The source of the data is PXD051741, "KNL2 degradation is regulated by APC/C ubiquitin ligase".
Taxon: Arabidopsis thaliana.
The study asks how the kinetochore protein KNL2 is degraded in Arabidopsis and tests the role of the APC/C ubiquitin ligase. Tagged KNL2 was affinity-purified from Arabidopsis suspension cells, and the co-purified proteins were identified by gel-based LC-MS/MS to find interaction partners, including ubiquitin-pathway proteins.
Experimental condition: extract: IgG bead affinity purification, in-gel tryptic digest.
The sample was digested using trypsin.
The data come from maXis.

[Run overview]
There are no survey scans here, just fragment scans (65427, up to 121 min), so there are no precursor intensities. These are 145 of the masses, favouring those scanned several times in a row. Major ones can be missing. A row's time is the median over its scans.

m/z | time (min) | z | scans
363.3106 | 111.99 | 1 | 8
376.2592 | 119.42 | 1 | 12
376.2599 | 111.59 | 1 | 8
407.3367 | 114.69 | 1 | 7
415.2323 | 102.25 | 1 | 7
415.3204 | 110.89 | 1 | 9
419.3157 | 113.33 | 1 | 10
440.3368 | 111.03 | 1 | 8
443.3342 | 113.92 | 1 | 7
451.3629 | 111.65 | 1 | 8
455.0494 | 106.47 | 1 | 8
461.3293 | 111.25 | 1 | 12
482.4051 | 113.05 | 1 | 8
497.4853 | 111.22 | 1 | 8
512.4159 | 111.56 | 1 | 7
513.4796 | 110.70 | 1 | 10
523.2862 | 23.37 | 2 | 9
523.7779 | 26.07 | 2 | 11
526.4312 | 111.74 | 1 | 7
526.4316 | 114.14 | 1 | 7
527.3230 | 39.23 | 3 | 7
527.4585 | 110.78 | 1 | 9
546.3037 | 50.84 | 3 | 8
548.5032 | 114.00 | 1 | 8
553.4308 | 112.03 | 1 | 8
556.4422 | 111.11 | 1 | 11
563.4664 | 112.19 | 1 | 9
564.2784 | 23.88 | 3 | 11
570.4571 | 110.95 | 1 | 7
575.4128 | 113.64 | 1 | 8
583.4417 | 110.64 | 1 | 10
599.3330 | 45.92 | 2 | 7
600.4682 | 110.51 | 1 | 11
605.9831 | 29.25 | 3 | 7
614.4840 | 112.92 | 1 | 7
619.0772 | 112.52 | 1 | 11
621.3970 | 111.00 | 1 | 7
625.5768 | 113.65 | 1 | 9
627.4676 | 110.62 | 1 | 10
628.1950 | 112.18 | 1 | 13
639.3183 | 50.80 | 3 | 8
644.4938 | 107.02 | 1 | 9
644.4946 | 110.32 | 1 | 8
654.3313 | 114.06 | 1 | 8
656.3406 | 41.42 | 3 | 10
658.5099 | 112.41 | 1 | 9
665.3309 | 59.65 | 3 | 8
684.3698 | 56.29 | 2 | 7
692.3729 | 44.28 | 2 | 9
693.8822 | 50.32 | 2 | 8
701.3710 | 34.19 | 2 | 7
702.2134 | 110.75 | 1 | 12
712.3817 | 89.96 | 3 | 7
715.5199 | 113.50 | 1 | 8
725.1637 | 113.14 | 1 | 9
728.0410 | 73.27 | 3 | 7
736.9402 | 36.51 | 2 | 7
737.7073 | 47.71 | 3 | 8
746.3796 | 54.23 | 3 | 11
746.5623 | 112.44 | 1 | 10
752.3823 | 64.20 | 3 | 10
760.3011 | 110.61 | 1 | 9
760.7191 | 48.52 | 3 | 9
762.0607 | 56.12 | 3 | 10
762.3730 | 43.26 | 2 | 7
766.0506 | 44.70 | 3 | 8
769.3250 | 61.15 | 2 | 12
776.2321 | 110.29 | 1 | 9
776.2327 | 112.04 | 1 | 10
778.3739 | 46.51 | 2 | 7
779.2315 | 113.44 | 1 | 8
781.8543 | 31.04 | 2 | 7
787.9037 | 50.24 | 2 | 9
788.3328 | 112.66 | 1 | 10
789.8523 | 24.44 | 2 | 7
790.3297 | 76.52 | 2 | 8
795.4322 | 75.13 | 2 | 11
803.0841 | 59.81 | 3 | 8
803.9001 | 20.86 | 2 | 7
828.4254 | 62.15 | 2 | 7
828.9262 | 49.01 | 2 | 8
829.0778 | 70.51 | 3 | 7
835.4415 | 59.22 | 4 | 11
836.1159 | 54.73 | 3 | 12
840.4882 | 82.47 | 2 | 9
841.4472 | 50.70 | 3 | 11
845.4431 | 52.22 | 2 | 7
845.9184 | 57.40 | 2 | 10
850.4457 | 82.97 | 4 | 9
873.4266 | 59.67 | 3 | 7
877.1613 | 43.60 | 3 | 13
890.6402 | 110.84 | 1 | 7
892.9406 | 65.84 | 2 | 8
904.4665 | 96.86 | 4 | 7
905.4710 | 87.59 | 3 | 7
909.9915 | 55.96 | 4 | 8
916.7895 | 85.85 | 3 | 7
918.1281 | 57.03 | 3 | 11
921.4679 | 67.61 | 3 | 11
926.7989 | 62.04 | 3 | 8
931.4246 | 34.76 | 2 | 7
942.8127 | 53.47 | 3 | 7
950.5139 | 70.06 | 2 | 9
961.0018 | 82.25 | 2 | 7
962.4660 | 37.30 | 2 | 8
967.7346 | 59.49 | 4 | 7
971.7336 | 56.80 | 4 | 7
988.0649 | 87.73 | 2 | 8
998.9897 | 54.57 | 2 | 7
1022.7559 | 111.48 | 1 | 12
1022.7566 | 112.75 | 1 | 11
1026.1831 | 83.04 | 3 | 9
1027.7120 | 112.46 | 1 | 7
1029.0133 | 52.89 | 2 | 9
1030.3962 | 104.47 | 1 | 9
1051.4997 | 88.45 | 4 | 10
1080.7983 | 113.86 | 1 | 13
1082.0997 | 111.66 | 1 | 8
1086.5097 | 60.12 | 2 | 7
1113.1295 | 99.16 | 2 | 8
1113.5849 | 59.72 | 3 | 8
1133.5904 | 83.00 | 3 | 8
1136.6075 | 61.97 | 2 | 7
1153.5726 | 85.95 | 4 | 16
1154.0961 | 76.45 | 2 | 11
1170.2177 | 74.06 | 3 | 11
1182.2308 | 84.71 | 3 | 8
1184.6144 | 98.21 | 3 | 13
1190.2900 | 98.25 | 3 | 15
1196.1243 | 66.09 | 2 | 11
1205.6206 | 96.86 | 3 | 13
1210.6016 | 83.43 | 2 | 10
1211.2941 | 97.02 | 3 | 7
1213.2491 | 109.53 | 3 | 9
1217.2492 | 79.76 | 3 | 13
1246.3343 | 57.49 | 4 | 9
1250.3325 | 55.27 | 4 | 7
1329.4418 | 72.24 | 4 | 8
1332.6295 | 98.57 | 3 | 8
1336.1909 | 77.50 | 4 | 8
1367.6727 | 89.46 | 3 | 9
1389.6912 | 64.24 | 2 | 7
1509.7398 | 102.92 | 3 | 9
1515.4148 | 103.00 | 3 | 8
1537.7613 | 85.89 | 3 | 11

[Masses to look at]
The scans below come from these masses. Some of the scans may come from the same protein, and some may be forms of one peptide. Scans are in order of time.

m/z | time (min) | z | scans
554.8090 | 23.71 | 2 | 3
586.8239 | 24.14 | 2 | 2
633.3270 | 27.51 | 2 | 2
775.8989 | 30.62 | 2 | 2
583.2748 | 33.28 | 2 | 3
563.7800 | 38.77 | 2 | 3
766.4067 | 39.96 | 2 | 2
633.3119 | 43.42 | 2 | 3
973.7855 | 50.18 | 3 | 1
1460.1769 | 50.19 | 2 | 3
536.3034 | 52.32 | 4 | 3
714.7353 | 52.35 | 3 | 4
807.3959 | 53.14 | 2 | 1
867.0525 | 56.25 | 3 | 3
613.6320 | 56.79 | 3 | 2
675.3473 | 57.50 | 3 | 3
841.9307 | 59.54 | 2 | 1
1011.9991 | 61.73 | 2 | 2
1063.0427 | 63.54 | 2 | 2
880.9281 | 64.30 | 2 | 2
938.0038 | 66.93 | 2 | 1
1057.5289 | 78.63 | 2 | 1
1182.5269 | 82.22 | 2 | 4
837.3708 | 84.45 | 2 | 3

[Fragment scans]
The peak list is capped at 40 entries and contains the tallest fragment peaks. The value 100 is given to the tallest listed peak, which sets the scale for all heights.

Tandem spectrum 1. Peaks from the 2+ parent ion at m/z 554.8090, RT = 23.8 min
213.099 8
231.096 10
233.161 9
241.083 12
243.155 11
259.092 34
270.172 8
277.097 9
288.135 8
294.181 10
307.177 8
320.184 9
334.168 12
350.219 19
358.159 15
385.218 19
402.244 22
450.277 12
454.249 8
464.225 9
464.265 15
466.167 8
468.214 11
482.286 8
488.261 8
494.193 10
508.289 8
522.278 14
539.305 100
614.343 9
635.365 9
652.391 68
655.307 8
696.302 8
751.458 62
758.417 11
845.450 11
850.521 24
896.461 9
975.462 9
Assignments: 231.096 a2, 241.083 b2-H2O, 259.092 b2, 350.219 internal VIH, 358.159 b3, 385.218 y3-NH3, 402.244 y3, 522.278 y4-NH3, 539.305 y4, 635.365 y5-NH3, 652.391 y5, 751.458 y6, 850.521 y7
Assignment: EEVVIHNIR (99%)
Source protein: Ubiquitin C-terminal hydrolase 12 (UBP12, Q9FPT1)

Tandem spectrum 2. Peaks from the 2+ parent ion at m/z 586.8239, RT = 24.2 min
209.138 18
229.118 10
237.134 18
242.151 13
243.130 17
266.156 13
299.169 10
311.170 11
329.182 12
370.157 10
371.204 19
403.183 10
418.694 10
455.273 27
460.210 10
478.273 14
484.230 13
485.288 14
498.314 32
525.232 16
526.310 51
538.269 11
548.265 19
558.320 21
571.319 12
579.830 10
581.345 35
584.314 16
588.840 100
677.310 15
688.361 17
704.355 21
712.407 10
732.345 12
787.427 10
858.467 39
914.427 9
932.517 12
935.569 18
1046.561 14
Assignments: 485.288 b4, 688.361 y6, 787.427 y7, 858.467 y8
Assignment: KWAVENQIGK (90%)
Source protein: Cyclase-associated protein 1 (CAP1, O65902)
Probable co-eluting peptide: RLANAVSSGDLEAQDSK, 3+, precursor 587.63. Ions: 455.273 b4, 526.310 b5, 548.265 y5, 677.310 y6, 712.407 b7

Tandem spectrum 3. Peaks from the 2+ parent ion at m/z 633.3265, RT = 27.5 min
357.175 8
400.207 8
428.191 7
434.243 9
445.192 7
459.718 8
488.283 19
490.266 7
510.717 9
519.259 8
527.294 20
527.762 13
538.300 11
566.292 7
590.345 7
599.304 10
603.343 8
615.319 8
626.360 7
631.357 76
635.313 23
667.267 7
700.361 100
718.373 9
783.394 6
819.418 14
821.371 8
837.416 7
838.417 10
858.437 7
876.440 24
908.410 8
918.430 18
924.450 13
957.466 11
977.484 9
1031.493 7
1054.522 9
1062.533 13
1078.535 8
Assignments: 488.283 y4, 538.300 a5, 566.292 b5, 700.361 y6, 837.416 y7, 924.450 y8
Assignment: VELSHPDAELR (90%)
Source protein: Ubiquitin C-terminal hydrolase 12 (UBP12, Q9FPT1)
Probable co-eluting peptide: QGTTGTDIDSIR, 2+, precursor 632.31. Ions: 603.343 y5, 718.373 y6, 819.418 y7, 876.440 y8, 977.484 y9, 1078.535 y10

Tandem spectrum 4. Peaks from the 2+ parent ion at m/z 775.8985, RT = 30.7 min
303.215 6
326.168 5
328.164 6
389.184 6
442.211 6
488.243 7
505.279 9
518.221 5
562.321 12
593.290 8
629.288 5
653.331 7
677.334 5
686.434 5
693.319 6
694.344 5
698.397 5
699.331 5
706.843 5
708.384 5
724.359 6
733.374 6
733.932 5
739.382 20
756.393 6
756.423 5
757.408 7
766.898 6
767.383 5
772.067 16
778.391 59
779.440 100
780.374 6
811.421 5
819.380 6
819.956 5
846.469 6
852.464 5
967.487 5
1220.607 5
Assignments: 303.215 y2, 488.243 y4-NH3, 505.279 y4, 699.331 b8, 739.382 y6, 766.898 precursor-H2O++, 767.383 precursor-NH3++, 852.464 y7, 967.487 y8
Assignment: GALDGGLDIPHSDKR (90%)
Source protein: Large ribosomal subunit protein uL18z (RPL5A, Q8LBI1) (or a close relative)

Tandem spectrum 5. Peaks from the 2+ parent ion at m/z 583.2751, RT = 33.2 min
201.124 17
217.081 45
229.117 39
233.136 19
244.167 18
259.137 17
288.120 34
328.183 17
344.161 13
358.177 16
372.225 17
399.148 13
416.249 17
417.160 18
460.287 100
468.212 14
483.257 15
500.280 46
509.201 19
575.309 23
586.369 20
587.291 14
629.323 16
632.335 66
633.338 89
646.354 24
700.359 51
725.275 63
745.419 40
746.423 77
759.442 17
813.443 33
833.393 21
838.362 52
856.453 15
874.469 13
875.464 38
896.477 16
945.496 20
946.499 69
Assignments: 201.124 a2, 229.117 b2, 328.183 b3, 509.201 y4, 725.275 y6, 838.362 y7
Assignment: DLVISEC[Carbamidomethyl]DSK (90%)
Source protein: Cyclase-associated protein 1 (CAP1, O65902)

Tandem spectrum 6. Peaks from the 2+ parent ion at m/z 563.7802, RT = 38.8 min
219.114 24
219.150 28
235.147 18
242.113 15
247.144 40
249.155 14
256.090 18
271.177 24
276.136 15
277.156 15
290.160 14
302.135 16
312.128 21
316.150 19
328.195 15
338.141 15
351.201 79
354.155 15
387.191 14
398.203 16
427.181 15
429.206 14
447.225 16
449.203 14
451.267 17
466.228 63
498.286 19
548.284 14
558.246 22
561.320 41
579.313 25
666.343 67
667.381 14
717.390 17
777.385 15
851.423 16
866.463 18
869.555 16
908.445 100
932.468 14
Assignments: 219.114 b2, 276.136 b3, 290.160 y5++, 316.150 internal SLD, 351.201 y3, 449.203 y4-NH3, 466.228 y4, 579.313 y5, 666.343 y6, 851.423 y8, 908.445 y9
Assignment: AFGGQSLDFGK (99%)
Source protein: Succinate dehydrogenase [ubiquinone] flavoprotein subunit 1, mitochondrial (SDH1-1, O82663)

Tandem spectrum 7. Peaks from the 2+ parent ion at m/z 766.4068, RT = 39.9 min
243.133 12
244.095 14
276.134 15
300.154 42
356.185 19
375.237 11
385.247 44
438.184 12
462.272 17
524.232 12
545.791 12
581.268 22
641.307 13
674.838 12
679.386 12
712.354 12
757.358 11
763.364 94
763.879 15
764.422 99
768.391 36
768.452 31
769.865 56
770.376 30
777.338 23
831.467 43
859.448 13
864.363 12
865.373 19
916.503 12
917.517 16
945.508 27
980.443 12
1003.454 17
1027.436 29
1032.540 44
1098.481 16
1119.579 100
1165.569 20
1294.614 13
Assignments: 243.133 b2, 300.154 b3, 375.237 y3, 462.272 y4, 831.467 y9, 945.508 y10, 1032.540 y11, 1119.579 y12
Assignment: LEGISSNGGGVVSLSR (99%)
Source protein: Cyclase-associated protein 1 (CAP1, O65902)

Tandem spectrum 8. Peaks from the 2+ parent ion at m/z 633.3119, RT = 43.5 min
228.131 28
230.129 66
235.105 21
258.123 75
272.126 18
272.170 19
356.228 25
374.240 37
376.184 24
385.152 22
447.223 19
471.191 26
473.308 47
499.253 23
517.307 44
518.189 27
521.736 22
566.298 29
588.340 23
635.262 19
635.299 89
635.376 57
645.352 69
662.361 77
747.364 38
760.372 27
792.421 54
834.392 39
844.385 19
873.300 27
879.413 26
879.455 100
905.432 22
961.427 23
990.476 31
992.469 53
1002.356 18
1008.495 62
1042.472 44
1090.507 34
Assignments: 230.129 a2, 258.123 b2, 272.126 internal GDV, 356.228 y3-H2O, 374.240 y3, 473.308 y4, 588.340 y5, 645.352 y6, 792.421 y7, 879.455 y8, 990.476 y9-H2O, 1008.495 y9
Assignment: AWESFGDVQVK (99%)
Source protein: Succinate dehydrogenase [ubiquinone] flavoprotein subunit 1, mitochondrial (SDH1-1, O82663)

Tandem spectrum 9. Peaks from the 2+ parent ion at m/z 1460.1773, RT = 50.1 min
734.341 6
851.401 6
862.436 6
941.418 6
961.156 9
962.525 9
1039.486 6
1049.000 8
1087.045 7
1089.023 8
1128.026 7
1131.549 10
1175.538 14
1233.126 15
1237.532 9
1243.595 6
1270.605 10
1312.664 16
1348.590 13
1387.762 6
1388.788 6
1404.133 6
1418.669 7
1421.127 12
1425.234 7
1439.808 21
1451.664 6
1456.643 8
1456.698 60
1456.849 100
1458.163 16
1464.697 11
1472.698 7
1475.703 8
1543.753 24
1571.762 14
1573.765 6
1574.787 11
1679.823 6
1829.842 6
Assignments: 734.341 b6, 1131.549 y10, 1348.590 b12, 1451.664 precursor-NH3++, 1456.698 y13-H2O, 1571.762 y14
Assignment: ALEEQYGGEEELPQTNPGFNNNPPFK (60%)
Source protein: Ubiquitin C-terminal hydrolase 12 (UBP12, Q9FPT1), if the peptide is right

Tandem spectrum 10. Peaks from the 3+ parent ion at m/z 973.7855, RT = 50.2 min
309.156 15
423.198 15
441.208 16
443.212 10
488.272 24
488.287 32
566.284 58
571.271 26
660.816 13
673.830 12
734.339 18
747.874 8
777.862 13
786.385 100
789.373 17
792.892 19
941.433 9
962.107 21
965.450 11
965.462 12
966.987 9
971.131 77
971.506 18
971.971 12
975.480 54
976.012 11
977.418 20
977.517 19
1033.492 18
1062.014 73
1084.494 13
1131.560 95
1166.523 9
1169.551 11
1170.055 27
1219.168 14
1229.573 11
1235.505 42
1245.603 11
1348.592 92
Assignments: 309.156 internal NPP, 423.198 internal NNPP, 441.208 internal PQTN, 443.212 b4, 488.287 y4, 566.284 y10++, 571.271 b5, 673.830 y12++, 734.339 b6, 786.385 y14++, 971.971 y17++, 977.418 b9, 1131.560 y10, 1166.523 y21-NH3++, 1235.505 b11, 1245.603 y11, 1348.592 b12
Assignment: ALEEQYGGEEELPQTNPGFNNNPPFK (90%)
Source protein: Ubiquitin C-terminal hydrolase 12 (UBP12, Q9FPT1)

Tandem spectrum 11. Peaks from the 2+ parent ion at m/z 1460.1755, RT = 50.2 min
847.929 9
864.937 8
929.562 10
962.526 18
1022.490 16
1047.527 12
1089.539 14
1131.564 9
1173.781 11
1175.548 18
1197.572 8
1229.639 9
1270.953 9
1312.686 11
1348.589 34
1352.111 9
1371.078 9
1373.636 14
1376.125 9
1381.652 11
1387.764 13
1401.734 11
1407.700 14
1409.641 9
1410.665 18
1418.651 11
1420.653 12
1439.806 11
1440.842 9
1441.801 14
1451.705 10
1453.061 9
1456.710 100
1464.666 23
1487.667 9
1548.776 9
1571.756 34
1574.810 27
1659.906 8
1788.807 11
Assignments: 1131.564 y10, 1348.589 b12, 1456.710 y13-H2O, 1571.756 y14, 1788.807 b16
Assignment: ALEEQYGGEEELPQTNPGFNNNPPFK (60%)
Source protein: Ubiquitin C-terminal hydrolase 12 (UBP12, Q9FPT1), if the peptide is right

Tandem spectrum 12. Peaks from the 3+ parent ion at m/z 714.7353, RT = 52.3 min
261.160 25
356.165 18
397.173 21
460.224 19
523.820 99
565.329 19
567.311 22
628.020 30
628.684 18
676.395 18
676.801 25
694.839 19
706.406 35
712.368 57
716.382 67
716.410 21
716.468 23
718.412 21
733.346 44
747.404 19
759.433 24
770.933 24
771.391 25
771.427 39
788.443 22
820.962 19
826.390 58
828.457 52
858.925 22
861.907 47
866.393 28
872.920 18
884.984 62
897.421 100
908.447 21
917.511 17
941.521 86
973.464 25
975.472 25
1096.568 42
Assignments: 261.160 b2, 523.820 y9++, 567.311 y5, 628.020 y16+++, 706.406 y12++, 759.433 y7-H2O, 770.933 y13++, 788.443 b13++, 828.457 b14-NH3++, 884.984 y15++, 941.521 y16++, 1096.568 b9
Assignment: LFLEVEHLDLRPIPPPEK (90%)
Source protein: Ubiquitin C-terminal hydrolase 12 (UBP12, Q9FPT1)

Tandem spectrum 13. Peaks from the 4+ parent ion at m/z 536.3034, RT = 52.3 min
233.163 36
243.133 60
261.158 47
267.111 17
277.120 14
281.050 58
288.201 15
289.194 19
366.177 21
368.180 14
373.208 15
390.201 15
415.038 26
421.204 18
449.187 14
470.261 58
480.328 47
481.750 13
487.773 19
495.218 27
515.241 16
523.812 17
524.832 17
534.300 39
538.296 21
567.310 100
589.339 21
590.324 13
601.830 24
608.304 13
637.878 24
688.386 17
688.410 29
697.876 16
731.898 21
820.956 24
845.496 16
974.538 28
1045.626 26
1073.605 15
Same neutral mass as scan 12, at another charge and at about the same time. The peaks in common include scan 12's b2, y5 and y9++.
Assignments: 233.163 a2, 261.158 b2, 366.177 internal VEH, 373.208 y3, 390.201 internal FLE, 421.204 internal PPPE, 470.261 y4, 480.328 internal LRPI, 495.218 internal EVEH, 523.812 y9++, 567.310 y5, 590.324 y15+++, 637.878 y11++, 731.898 b12++
Assignment: LFLEVEHLDLRPIPPPEK (90%)
Source protein: Ubiquitin C-terminal hydrolase 12 (UBP12, Q9FPT1)

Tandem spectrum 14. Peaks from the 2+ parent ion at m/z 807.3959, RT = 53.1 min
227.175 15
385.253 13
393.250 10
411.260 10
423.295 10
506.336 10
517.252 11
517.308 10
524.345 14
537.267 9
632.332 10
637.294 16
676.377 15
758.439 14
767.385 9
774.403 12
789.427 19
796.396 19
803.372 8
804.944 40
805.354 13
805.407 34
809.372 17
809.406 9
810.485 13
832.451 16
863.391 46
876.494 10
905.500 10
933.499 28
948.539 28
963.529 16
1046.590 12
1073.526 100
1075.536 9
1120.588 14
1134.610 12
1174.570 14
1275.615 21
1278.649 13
Assignments: 385.253 y3, 676.377 y6, 876.494 y8, 963.529 y9
Assignment: FDDTTASSISGFPLR (90%)
Source protein: Probable LRR receptor-like serine/threonine-protein kinase At1g56140 (At1g56140, C0LGH3)
Probable co-eluting peptide: LLLTTPLPEPDSYR, 2+, precursor 807.94. Ions: 227.175 b2, 637.294 y5, 863.391 y7, 1073.526 y9, 1174.570 y10, 1275.615 y11

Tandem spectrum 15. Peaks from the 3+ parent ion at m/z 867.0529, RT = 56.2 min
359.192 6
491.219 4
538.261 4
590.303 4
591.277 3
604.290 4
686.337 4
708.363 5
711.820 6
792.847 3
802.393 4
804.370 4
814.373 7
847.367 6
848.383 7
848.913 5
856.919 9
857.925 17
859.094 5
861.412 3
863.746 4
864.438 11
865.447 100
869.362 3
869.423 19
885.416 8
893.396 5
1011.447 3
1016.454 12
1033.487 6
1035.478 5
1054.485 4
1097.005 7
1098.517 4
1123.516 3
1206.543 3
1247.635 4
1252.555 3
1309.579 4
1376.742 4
Assignments: 538.261 y4, 804.370 y20+++, 814.373 y6, 885.416 y7, 893.396 b16++, 1016.454 y8, 1035.478 b10-H2O, 1097.005 y18++
Assignment: GMSMPIAHVEESWQMAEFYNNK (60%)
Source protein: Cyclase-associated protein 1 (CAP1, O65902), if the peptide is right

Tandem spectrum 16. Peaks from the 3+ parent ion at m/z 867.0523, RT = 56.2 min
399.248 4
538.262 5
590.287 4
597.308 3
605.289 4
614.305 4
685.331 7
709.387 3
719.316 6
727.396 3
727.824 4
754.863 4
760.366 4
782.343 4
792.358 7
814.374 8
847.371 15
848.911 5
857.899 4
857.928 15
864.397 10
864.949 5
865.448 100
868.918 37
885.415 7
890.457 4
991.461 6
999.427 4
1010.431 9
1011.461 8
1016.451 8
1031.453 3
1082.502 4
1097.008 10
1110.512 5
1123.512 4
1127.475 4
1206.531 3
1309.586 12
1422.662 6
Assignments: 538.262 y4, 685.331 y5, 719.316 b13-H2O++, 792.358 b14++, 814.374 y6, 885.415 y7, 999.427 y8-NH3, 1016.451 y8, 1031.453 b18++, 1097.008 y18++, 1127.475 y9-NH3
Assignment: GMSMPIAHVEESWQMAEFYNNK (90%)
Source protein: Cyclase-associated protein 1 (CAP1, O65902)

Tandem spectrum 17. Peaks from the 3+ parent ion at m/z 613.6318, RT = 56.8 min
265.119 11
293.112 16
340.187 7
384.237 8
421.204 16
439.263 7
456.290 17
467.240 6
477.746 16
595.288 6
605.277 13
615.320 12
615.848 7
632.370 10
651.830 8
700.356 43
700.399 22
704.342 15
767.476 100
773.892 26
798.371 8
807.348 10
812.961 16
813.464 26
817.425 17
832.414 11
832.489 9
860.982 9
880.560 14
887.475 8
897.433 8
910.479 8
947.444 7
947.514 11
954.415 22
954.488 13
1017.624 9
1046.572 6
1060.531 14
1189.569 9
Assignments: 265.119 a2, 293.112 b2, 340.187 internal PLE, 467.240 y12+++, 595.288 y10++, 651.830 y11++, 700.356 y12++, 773.892 y13++, 832.414 y7, 947.444 y8, 1060.531 y9, 1189.569 y10
Assignment: YEFPLELDLDREDGK (99%)
Source protein: Ubiquitin C-terminal hydrolase 12 (UBP12, Q9FPT1)

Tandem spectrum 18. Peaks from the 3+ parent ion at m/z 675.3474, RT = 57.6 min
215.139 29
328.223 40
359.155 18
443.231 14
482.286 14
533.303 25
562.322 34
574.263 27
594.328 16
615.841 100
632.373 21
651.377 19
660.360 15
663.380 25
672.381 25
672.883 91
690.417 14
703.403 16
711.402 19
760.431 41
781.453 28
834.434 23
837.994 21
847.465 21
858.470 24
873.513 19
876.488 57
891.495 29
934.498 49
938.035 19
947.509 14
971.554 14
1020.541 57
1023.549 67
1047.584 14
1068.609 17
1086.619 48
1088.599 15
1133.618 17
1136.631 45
Assignments: 533.303 y5, 574.263 b6, 632.373 y6, 703.403 y7, 760.431 y8, 847.465 y9, 934.498 y10, 1047.584 y11
Assignment: QGMSAVFQQLSSGAVTSGLR (90%)
Source protein: Cyclase-associated protein 1 (CAP1, O65902)

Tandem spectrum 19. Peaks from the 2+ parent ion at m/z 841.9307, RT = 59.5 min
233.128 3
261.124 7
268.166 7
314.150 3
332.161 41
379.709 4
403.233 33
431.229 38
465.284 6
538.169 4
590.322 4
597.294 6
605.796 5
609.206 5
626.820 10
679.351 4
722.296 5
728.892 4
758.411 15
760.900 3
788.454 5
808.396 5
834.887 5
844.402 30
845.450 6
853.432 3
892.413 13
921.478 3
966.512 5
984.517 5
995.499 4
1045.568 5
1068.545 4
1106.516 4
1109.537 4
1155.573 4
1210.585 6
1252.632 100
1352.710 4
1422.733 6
Assignments: 233.128 a2, 261.124 b2, 268.166 internal PAV, 314.150 b3-H2O, 332.161 b3, 403.233 a4, 431.229 b4, 626.820 y10++, 679.351 y5, 808.396 y6, 921.478 y7, 1068.545 y8, 1155.573 y9, 1252.632 y10, 1422.733 y12
Assignment: YPAVPSFLEYVQNR (99%)
Source protein: Ubiquitin C-terminal hydrolase 12 (UBP12, Q9FPT1)

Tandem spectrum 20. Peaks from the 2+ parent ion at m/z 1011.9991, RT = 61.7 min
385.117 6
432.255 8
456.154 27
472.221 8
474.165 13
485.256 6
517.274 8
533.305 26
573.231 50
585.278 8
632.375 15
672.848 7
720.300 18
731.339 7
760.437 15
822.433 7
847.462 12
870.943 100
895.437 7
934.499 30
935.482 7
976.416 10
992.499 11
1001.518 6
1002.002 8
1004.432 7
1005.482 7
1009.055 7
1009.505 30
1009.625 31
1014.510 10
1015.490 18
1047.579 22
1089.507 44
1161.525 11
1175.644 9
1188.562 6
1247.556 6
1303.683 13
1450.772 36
Compared with scan 18, this peptide measures about 1.04 Da lighter. Recurring here: scan 18's y5, y6, y8, y9, y10 and y11. Shifted by that mass: that scan's b6 to 573.231.
Assignments: 385.117 b4-H2O, 432.255 y4, 456.154 b5-H2O, 474.165 b5, 517.274 internal FQQL, 533.305 y5, 573.231 b6, 632.375 y6, 720.300 b7, 760.437 y8, 847.462 y9, 934.499 y10, 976.416 b9, 1047.579 y11, 1089.507 b10, 1175.644 y12, 1303.683 y13, 1450.772 y14
Assignment: [Gln->pyro-Glu]-QGM[Oxidation]SAVFQQLSSGAVTSGLR (99%)
Source protein: Cyclase-associated protein 1 (CAP1, O65902)

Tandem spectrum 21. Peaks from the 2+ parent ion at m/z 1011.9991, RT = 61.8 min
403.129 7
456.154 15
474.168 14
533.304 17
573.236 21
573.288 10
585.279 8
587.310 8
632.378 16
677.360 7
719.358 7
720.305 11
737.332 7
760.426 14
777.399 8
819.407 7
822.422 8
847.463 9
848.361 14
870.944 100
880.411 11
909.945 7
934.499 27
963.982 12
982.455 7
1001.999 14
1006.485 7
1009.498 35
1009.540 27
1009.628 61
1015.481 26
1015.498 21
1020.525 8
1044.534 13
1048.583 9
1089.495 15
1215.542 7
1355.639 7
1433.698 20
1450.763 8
The same precursor as scan 20 and at about the same time. The peaks in common include scan 20's b7, b10, y5, y6, y8, y9, y10 and y14.
Assignments: 403.129 b4, 456.154 b5-H2O, 474.168 b5, 533.304 y5, 573.236 b6, 632.378 y6, 720.305 b7, 760.426 y8, 847.463 y9, 848.361 b8, 934.499 y10, 1089.495 b10, 1450.763 y14
Assignment: [Gln->pyro-Glu]-QGM[Oxidation]SAVFQQLSSGAVTSGLR (99%)
Source protein: Cyclase-associated protein 1 (CAP1, O65902)

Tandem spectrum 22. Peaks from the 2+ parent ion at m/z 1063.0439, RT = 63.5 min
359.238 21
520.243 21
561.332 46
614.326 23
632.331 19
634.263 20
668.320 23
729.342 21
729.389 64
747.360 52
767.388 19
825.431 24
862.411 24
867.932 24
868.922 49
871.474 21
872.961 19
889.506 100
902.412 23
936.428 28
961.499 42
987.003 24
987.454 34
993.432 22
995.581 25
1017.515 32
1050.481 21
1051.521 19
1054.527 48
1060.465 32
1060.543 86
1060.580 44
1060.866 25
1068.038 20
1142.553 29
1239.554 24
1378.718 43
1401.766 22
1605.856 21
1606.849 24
Assignments: 359.238 y3, 520.243 b5, 561.332 y5, 747.360 b7, 872.961 y17-NH3++, 889.506 y8, 1054.527 precursor-NH3++, 1378.718 y13, 1605.856 y15, 1606.849 y15 M+1
Assignment: SFEGVNLSDSSISQLTTALR (90%)
Source protein: Protein virilizer homolog (VIR, F4J8G7)

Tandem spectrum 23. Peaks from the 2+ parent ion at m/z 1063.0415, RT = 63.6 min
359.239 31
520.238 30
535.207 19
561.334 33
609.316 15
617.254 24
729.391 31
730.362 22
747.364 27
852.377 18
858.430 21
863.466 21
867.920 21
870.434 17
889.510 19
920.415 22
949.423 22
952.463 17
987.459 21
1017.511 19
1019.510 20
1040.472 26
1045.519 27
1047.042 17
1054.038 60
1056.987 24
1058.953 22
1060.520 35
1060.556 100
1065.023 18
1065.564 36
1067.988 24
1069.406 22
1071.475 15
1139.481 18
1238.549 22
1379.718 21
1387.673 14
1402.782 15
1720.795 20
Same precursor as scan 22 and at about the same time. Shared peaks include that scan's b5, b7, y3, y5 and y8.
Assignments: 359.239 y3, 520.238 b5, 561.334 y5, 617.254 b6-NH3, 747.364 b7, 889.510 y8, 949.423 b9, 1054.038 precursor-H2O++
Assignment: SFEGVNLSDSSISQLTTALR (90%)
Source protein: Protein virilizer homolog (VIR, F4J8G7)

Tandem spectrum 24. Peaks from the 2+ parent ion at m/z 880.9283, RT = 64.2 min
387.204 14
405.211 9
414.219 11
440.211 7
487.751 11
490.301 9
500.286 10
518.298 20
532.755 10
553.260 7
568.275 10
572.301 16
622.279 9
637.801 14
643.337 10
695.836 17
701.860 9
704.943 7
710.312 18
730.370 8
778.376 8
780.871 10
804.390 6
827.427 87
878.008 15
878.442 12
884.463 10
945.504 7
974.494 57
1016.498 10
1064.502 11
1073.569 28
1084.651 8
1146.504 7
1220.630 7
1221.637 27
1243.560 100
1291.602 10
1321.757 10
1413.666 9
Assignments: 387.204 b4-H2O, 405.211 b4, 490.301 a5, 500.286 b5-H2O, 518.298 b5, 622.279 y11++, 780.871 y14++, 1146.504 y10, 1243.560 y11, 1413.666 y13
Assignment: SLFGLPSEFSGTDTFR (90%)
Source protein: Protein virilizer homolog (VIR, F4J8G7)

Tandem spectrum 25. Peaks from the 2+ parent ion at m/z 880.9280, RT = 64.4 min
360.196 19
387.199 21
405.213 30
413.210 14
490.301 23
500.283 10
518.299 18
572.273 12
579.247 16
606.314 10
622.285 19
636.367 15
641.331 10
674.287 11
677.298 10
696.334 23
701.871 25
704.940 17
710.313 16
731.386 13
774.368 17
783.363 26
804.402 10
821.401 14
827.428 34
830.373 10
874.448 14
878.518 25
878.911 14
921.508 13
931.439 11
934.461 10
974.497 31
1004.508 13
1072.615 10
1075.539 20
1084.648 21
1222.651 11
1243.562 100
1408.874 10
The same precursor as scan 24 and at about the same time. The peaks in common include scan 24's b4, b5, y11 and y11++.
Assignments: 405.213 b4, 490.301 a5, 500.283 b5-H2O, 518.299 b5, 622.285 y11++, 696.334 y6, 783.363 y7, 1243.562 y11
Assignment: SLFGLPSEFSGTDTFR (90%)
Source protein: Protein virilizer homolog (VIR, F4J8G7)

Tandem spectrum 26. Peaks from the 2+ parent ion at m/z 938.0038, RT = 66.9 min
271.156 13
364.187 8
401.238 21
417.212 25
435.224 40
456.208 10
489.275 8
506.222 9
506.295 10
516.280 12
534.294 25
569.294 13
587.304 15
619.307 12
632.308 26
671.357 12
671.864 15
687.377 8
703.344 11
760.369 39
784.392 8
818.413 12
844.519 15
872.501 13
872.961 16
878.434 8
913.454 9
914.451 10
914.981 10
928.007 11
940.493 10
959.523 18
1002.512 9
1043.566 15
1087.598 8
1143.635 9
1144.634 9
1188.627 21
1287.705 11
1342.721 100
Assignments: 456.208 b5-H2O, 569.294 b6-H2O, 587.304 b6, 872.501 y8, 959.523 y9, 1002.512 b10, 1087.598 y10, 1188.627 y11, 1287.705 y12
Assignment: DTVSAIVTQSPGIMDLVK picked at isotope +1 (90%)

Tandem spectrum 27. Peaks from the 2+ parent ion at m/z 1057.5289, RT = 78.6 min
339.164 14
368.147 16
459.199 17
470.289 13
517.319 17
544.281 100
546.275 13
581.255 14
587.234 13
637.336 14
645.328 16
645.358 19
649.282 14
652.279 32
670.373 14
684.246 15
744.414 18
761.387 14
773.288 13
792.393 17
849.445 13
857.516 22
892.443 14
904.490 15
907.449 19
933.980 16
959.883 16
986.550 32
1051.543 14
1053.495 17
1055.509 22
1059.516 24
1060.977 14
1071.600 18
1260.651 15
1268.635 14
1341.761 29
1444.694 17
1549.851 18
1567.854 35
Assignments: 587.234 b5, 645.358 y5, 684.246 b6-H2O, 744.414 y6, 773.288 b7, 857.516 y7, 986.550 y8, 1341.761 y11
Assignment: EDQVDDAELLELVELEVR (90%)
Source protein: Elongation factor Tu, chloroplastic (TUFA, P17745)

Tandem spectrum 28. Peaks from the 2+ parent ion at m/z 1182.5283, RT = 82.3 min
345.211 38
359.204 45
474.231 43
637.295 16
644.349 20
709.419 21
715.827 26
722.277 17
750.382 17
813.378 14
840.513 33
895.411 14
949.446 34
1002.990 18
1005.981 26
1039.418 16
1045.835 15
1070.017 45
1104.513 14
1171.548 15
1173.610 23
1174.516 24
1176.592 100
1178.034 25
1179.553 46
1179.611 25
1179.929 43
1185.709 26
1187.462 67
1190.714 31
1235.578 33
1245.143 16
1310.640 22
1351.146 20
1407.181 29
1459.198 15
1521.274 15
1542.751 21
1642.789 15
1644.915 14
Assignments: 359.204 y3, 474.231 y4, 637.295 y5, 722.277 b6, 750.382 y6, 813.378 y14-NH3++, 1039.418 b9-H2O, 1176.592 y10, 1642.789 y14
Assignment: ESDWGFTSFMPLSELYDPSR (90%)
Source protein: Ubiquitin C-terminal hydrolase 12 (UBP12, Q9FPT1)

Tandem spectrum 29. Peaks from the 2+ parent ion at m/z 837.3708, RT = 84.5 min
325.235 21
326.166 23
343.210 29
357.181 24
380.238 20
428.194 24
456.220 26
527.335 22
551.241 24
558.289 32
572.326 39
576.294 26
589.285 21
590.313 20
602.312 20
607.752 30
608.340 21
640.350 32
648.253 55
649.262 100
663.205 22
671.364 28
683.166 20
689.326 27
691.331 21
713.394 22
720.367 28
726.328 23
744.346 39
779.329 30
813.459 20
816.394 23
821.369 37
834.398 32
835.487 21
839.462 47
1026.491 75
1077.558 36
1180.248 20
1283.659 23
Assignments: -
Assignment: not identified

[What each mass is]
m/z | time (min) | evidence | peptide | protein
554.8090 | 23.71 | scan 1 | EEVVIHNIR | UBP12
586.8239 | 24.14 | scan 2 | KWAVENQIGK | CAP1
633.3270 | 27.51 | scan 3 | VELSHPDAELR | UBP12
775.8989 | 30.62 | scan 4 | GALDGGLDIPHSDKR | RPL5A (or a close relative)
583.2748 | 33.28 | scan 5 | DLVISEC[Carbamidomethyl]DSK | CAP1
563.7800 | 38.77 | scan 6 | AFGGQSLDFGK | SDH1-1
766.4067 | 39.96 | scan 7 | LEGISSNGGGVVSLSR | CAP1
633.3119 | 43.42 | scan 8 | AWESFGDVQVK | SDH1-1
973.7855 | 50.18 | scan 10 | ALEEQYGGEEELPQTNPGFNNNPPFK | UBP12
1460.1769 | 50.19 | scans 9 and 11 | ALEEQYGGEEELPQTNPGFNNNPPFK (uncertain) | UBP12, if the peptide is right
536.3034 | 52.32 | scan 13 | LFLEVEHLDLRPIPPPEK | UBP12
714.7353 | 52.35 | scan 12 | LFLEVEHLDLRPIPPPEK | UBP12
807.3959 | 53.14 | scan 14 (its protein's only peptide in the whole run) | FDDTTASSISGFPLR | At1g56140 (rests on one peptide)
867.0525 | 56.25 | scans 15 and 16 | GMSMPIAHVEESWQMAEFYNNK | CAP1
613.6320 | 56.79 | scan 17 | YEFPLELDLDREDGK | UBP12
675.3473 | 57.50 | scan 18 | QGMSAVFQQLSSGAVTSGLR | CAP1
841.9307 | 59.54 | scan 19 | YPAVPSFLEYVQNR | UBP12
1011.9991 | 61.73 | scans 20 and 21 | [Gln->pyro-Glu]-QGM[Oxidation]SAVFQQLSSGAVTSGLR | CAP1
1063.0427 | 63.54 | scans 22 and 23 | SFEGVNLSDSSISQLTTALR | VIR
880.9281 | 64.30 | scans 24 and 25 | SLFGLPSEFSGTDTFR | VIR
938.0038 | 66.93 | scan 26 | DTVSAIVTQSPGIMDLVK picked at isotope +1 | -
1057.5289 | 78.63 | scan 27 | EDQVDDAELLELVELEVR | TUFA
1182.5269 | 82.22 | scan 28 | ESDWGFTSFMPLSELYDPSR | UBP12
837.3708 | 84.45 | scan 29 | no label | -

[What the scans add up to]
- Scans 1, 3, 10, 12, 13, 17, 19 and 28: 7 peptides of Ubiquitin C-terminal hydrolase 12 (UBP12, Q9FPT1). These scans cover residues 146-165, 411-425, 484-509, 670-687, 788-801, 913-921 and 939-949 of its 1116 residues. Scans 9 and 11 may belong here too.
- Scans 2, 5, 7, 16, 18, 20 and 21: 5 peptides of Cyclase-associated protein 1 (CAP1, O65902). These scans cover residues 16-31, 157-178, 260-279, 326-335 and 337-346 of its 476 residues. Scan 15 may belong here too.
- Scans 6 and 8: 2 peptides of Succinate dehydrogenase [ubiquinone] flavoprotein subunit 1, mitochondrial (SDH1-1, O82663). These scans cover residues 160-170 and 532-542 of its 634 residues.
- Scans 22, 23, 24 and 25: 2 peptides of Protein virilizer homolog (VIR, F4J8G7). These scans cover residues 837-856 and 1389-1404 of its 2138 residues.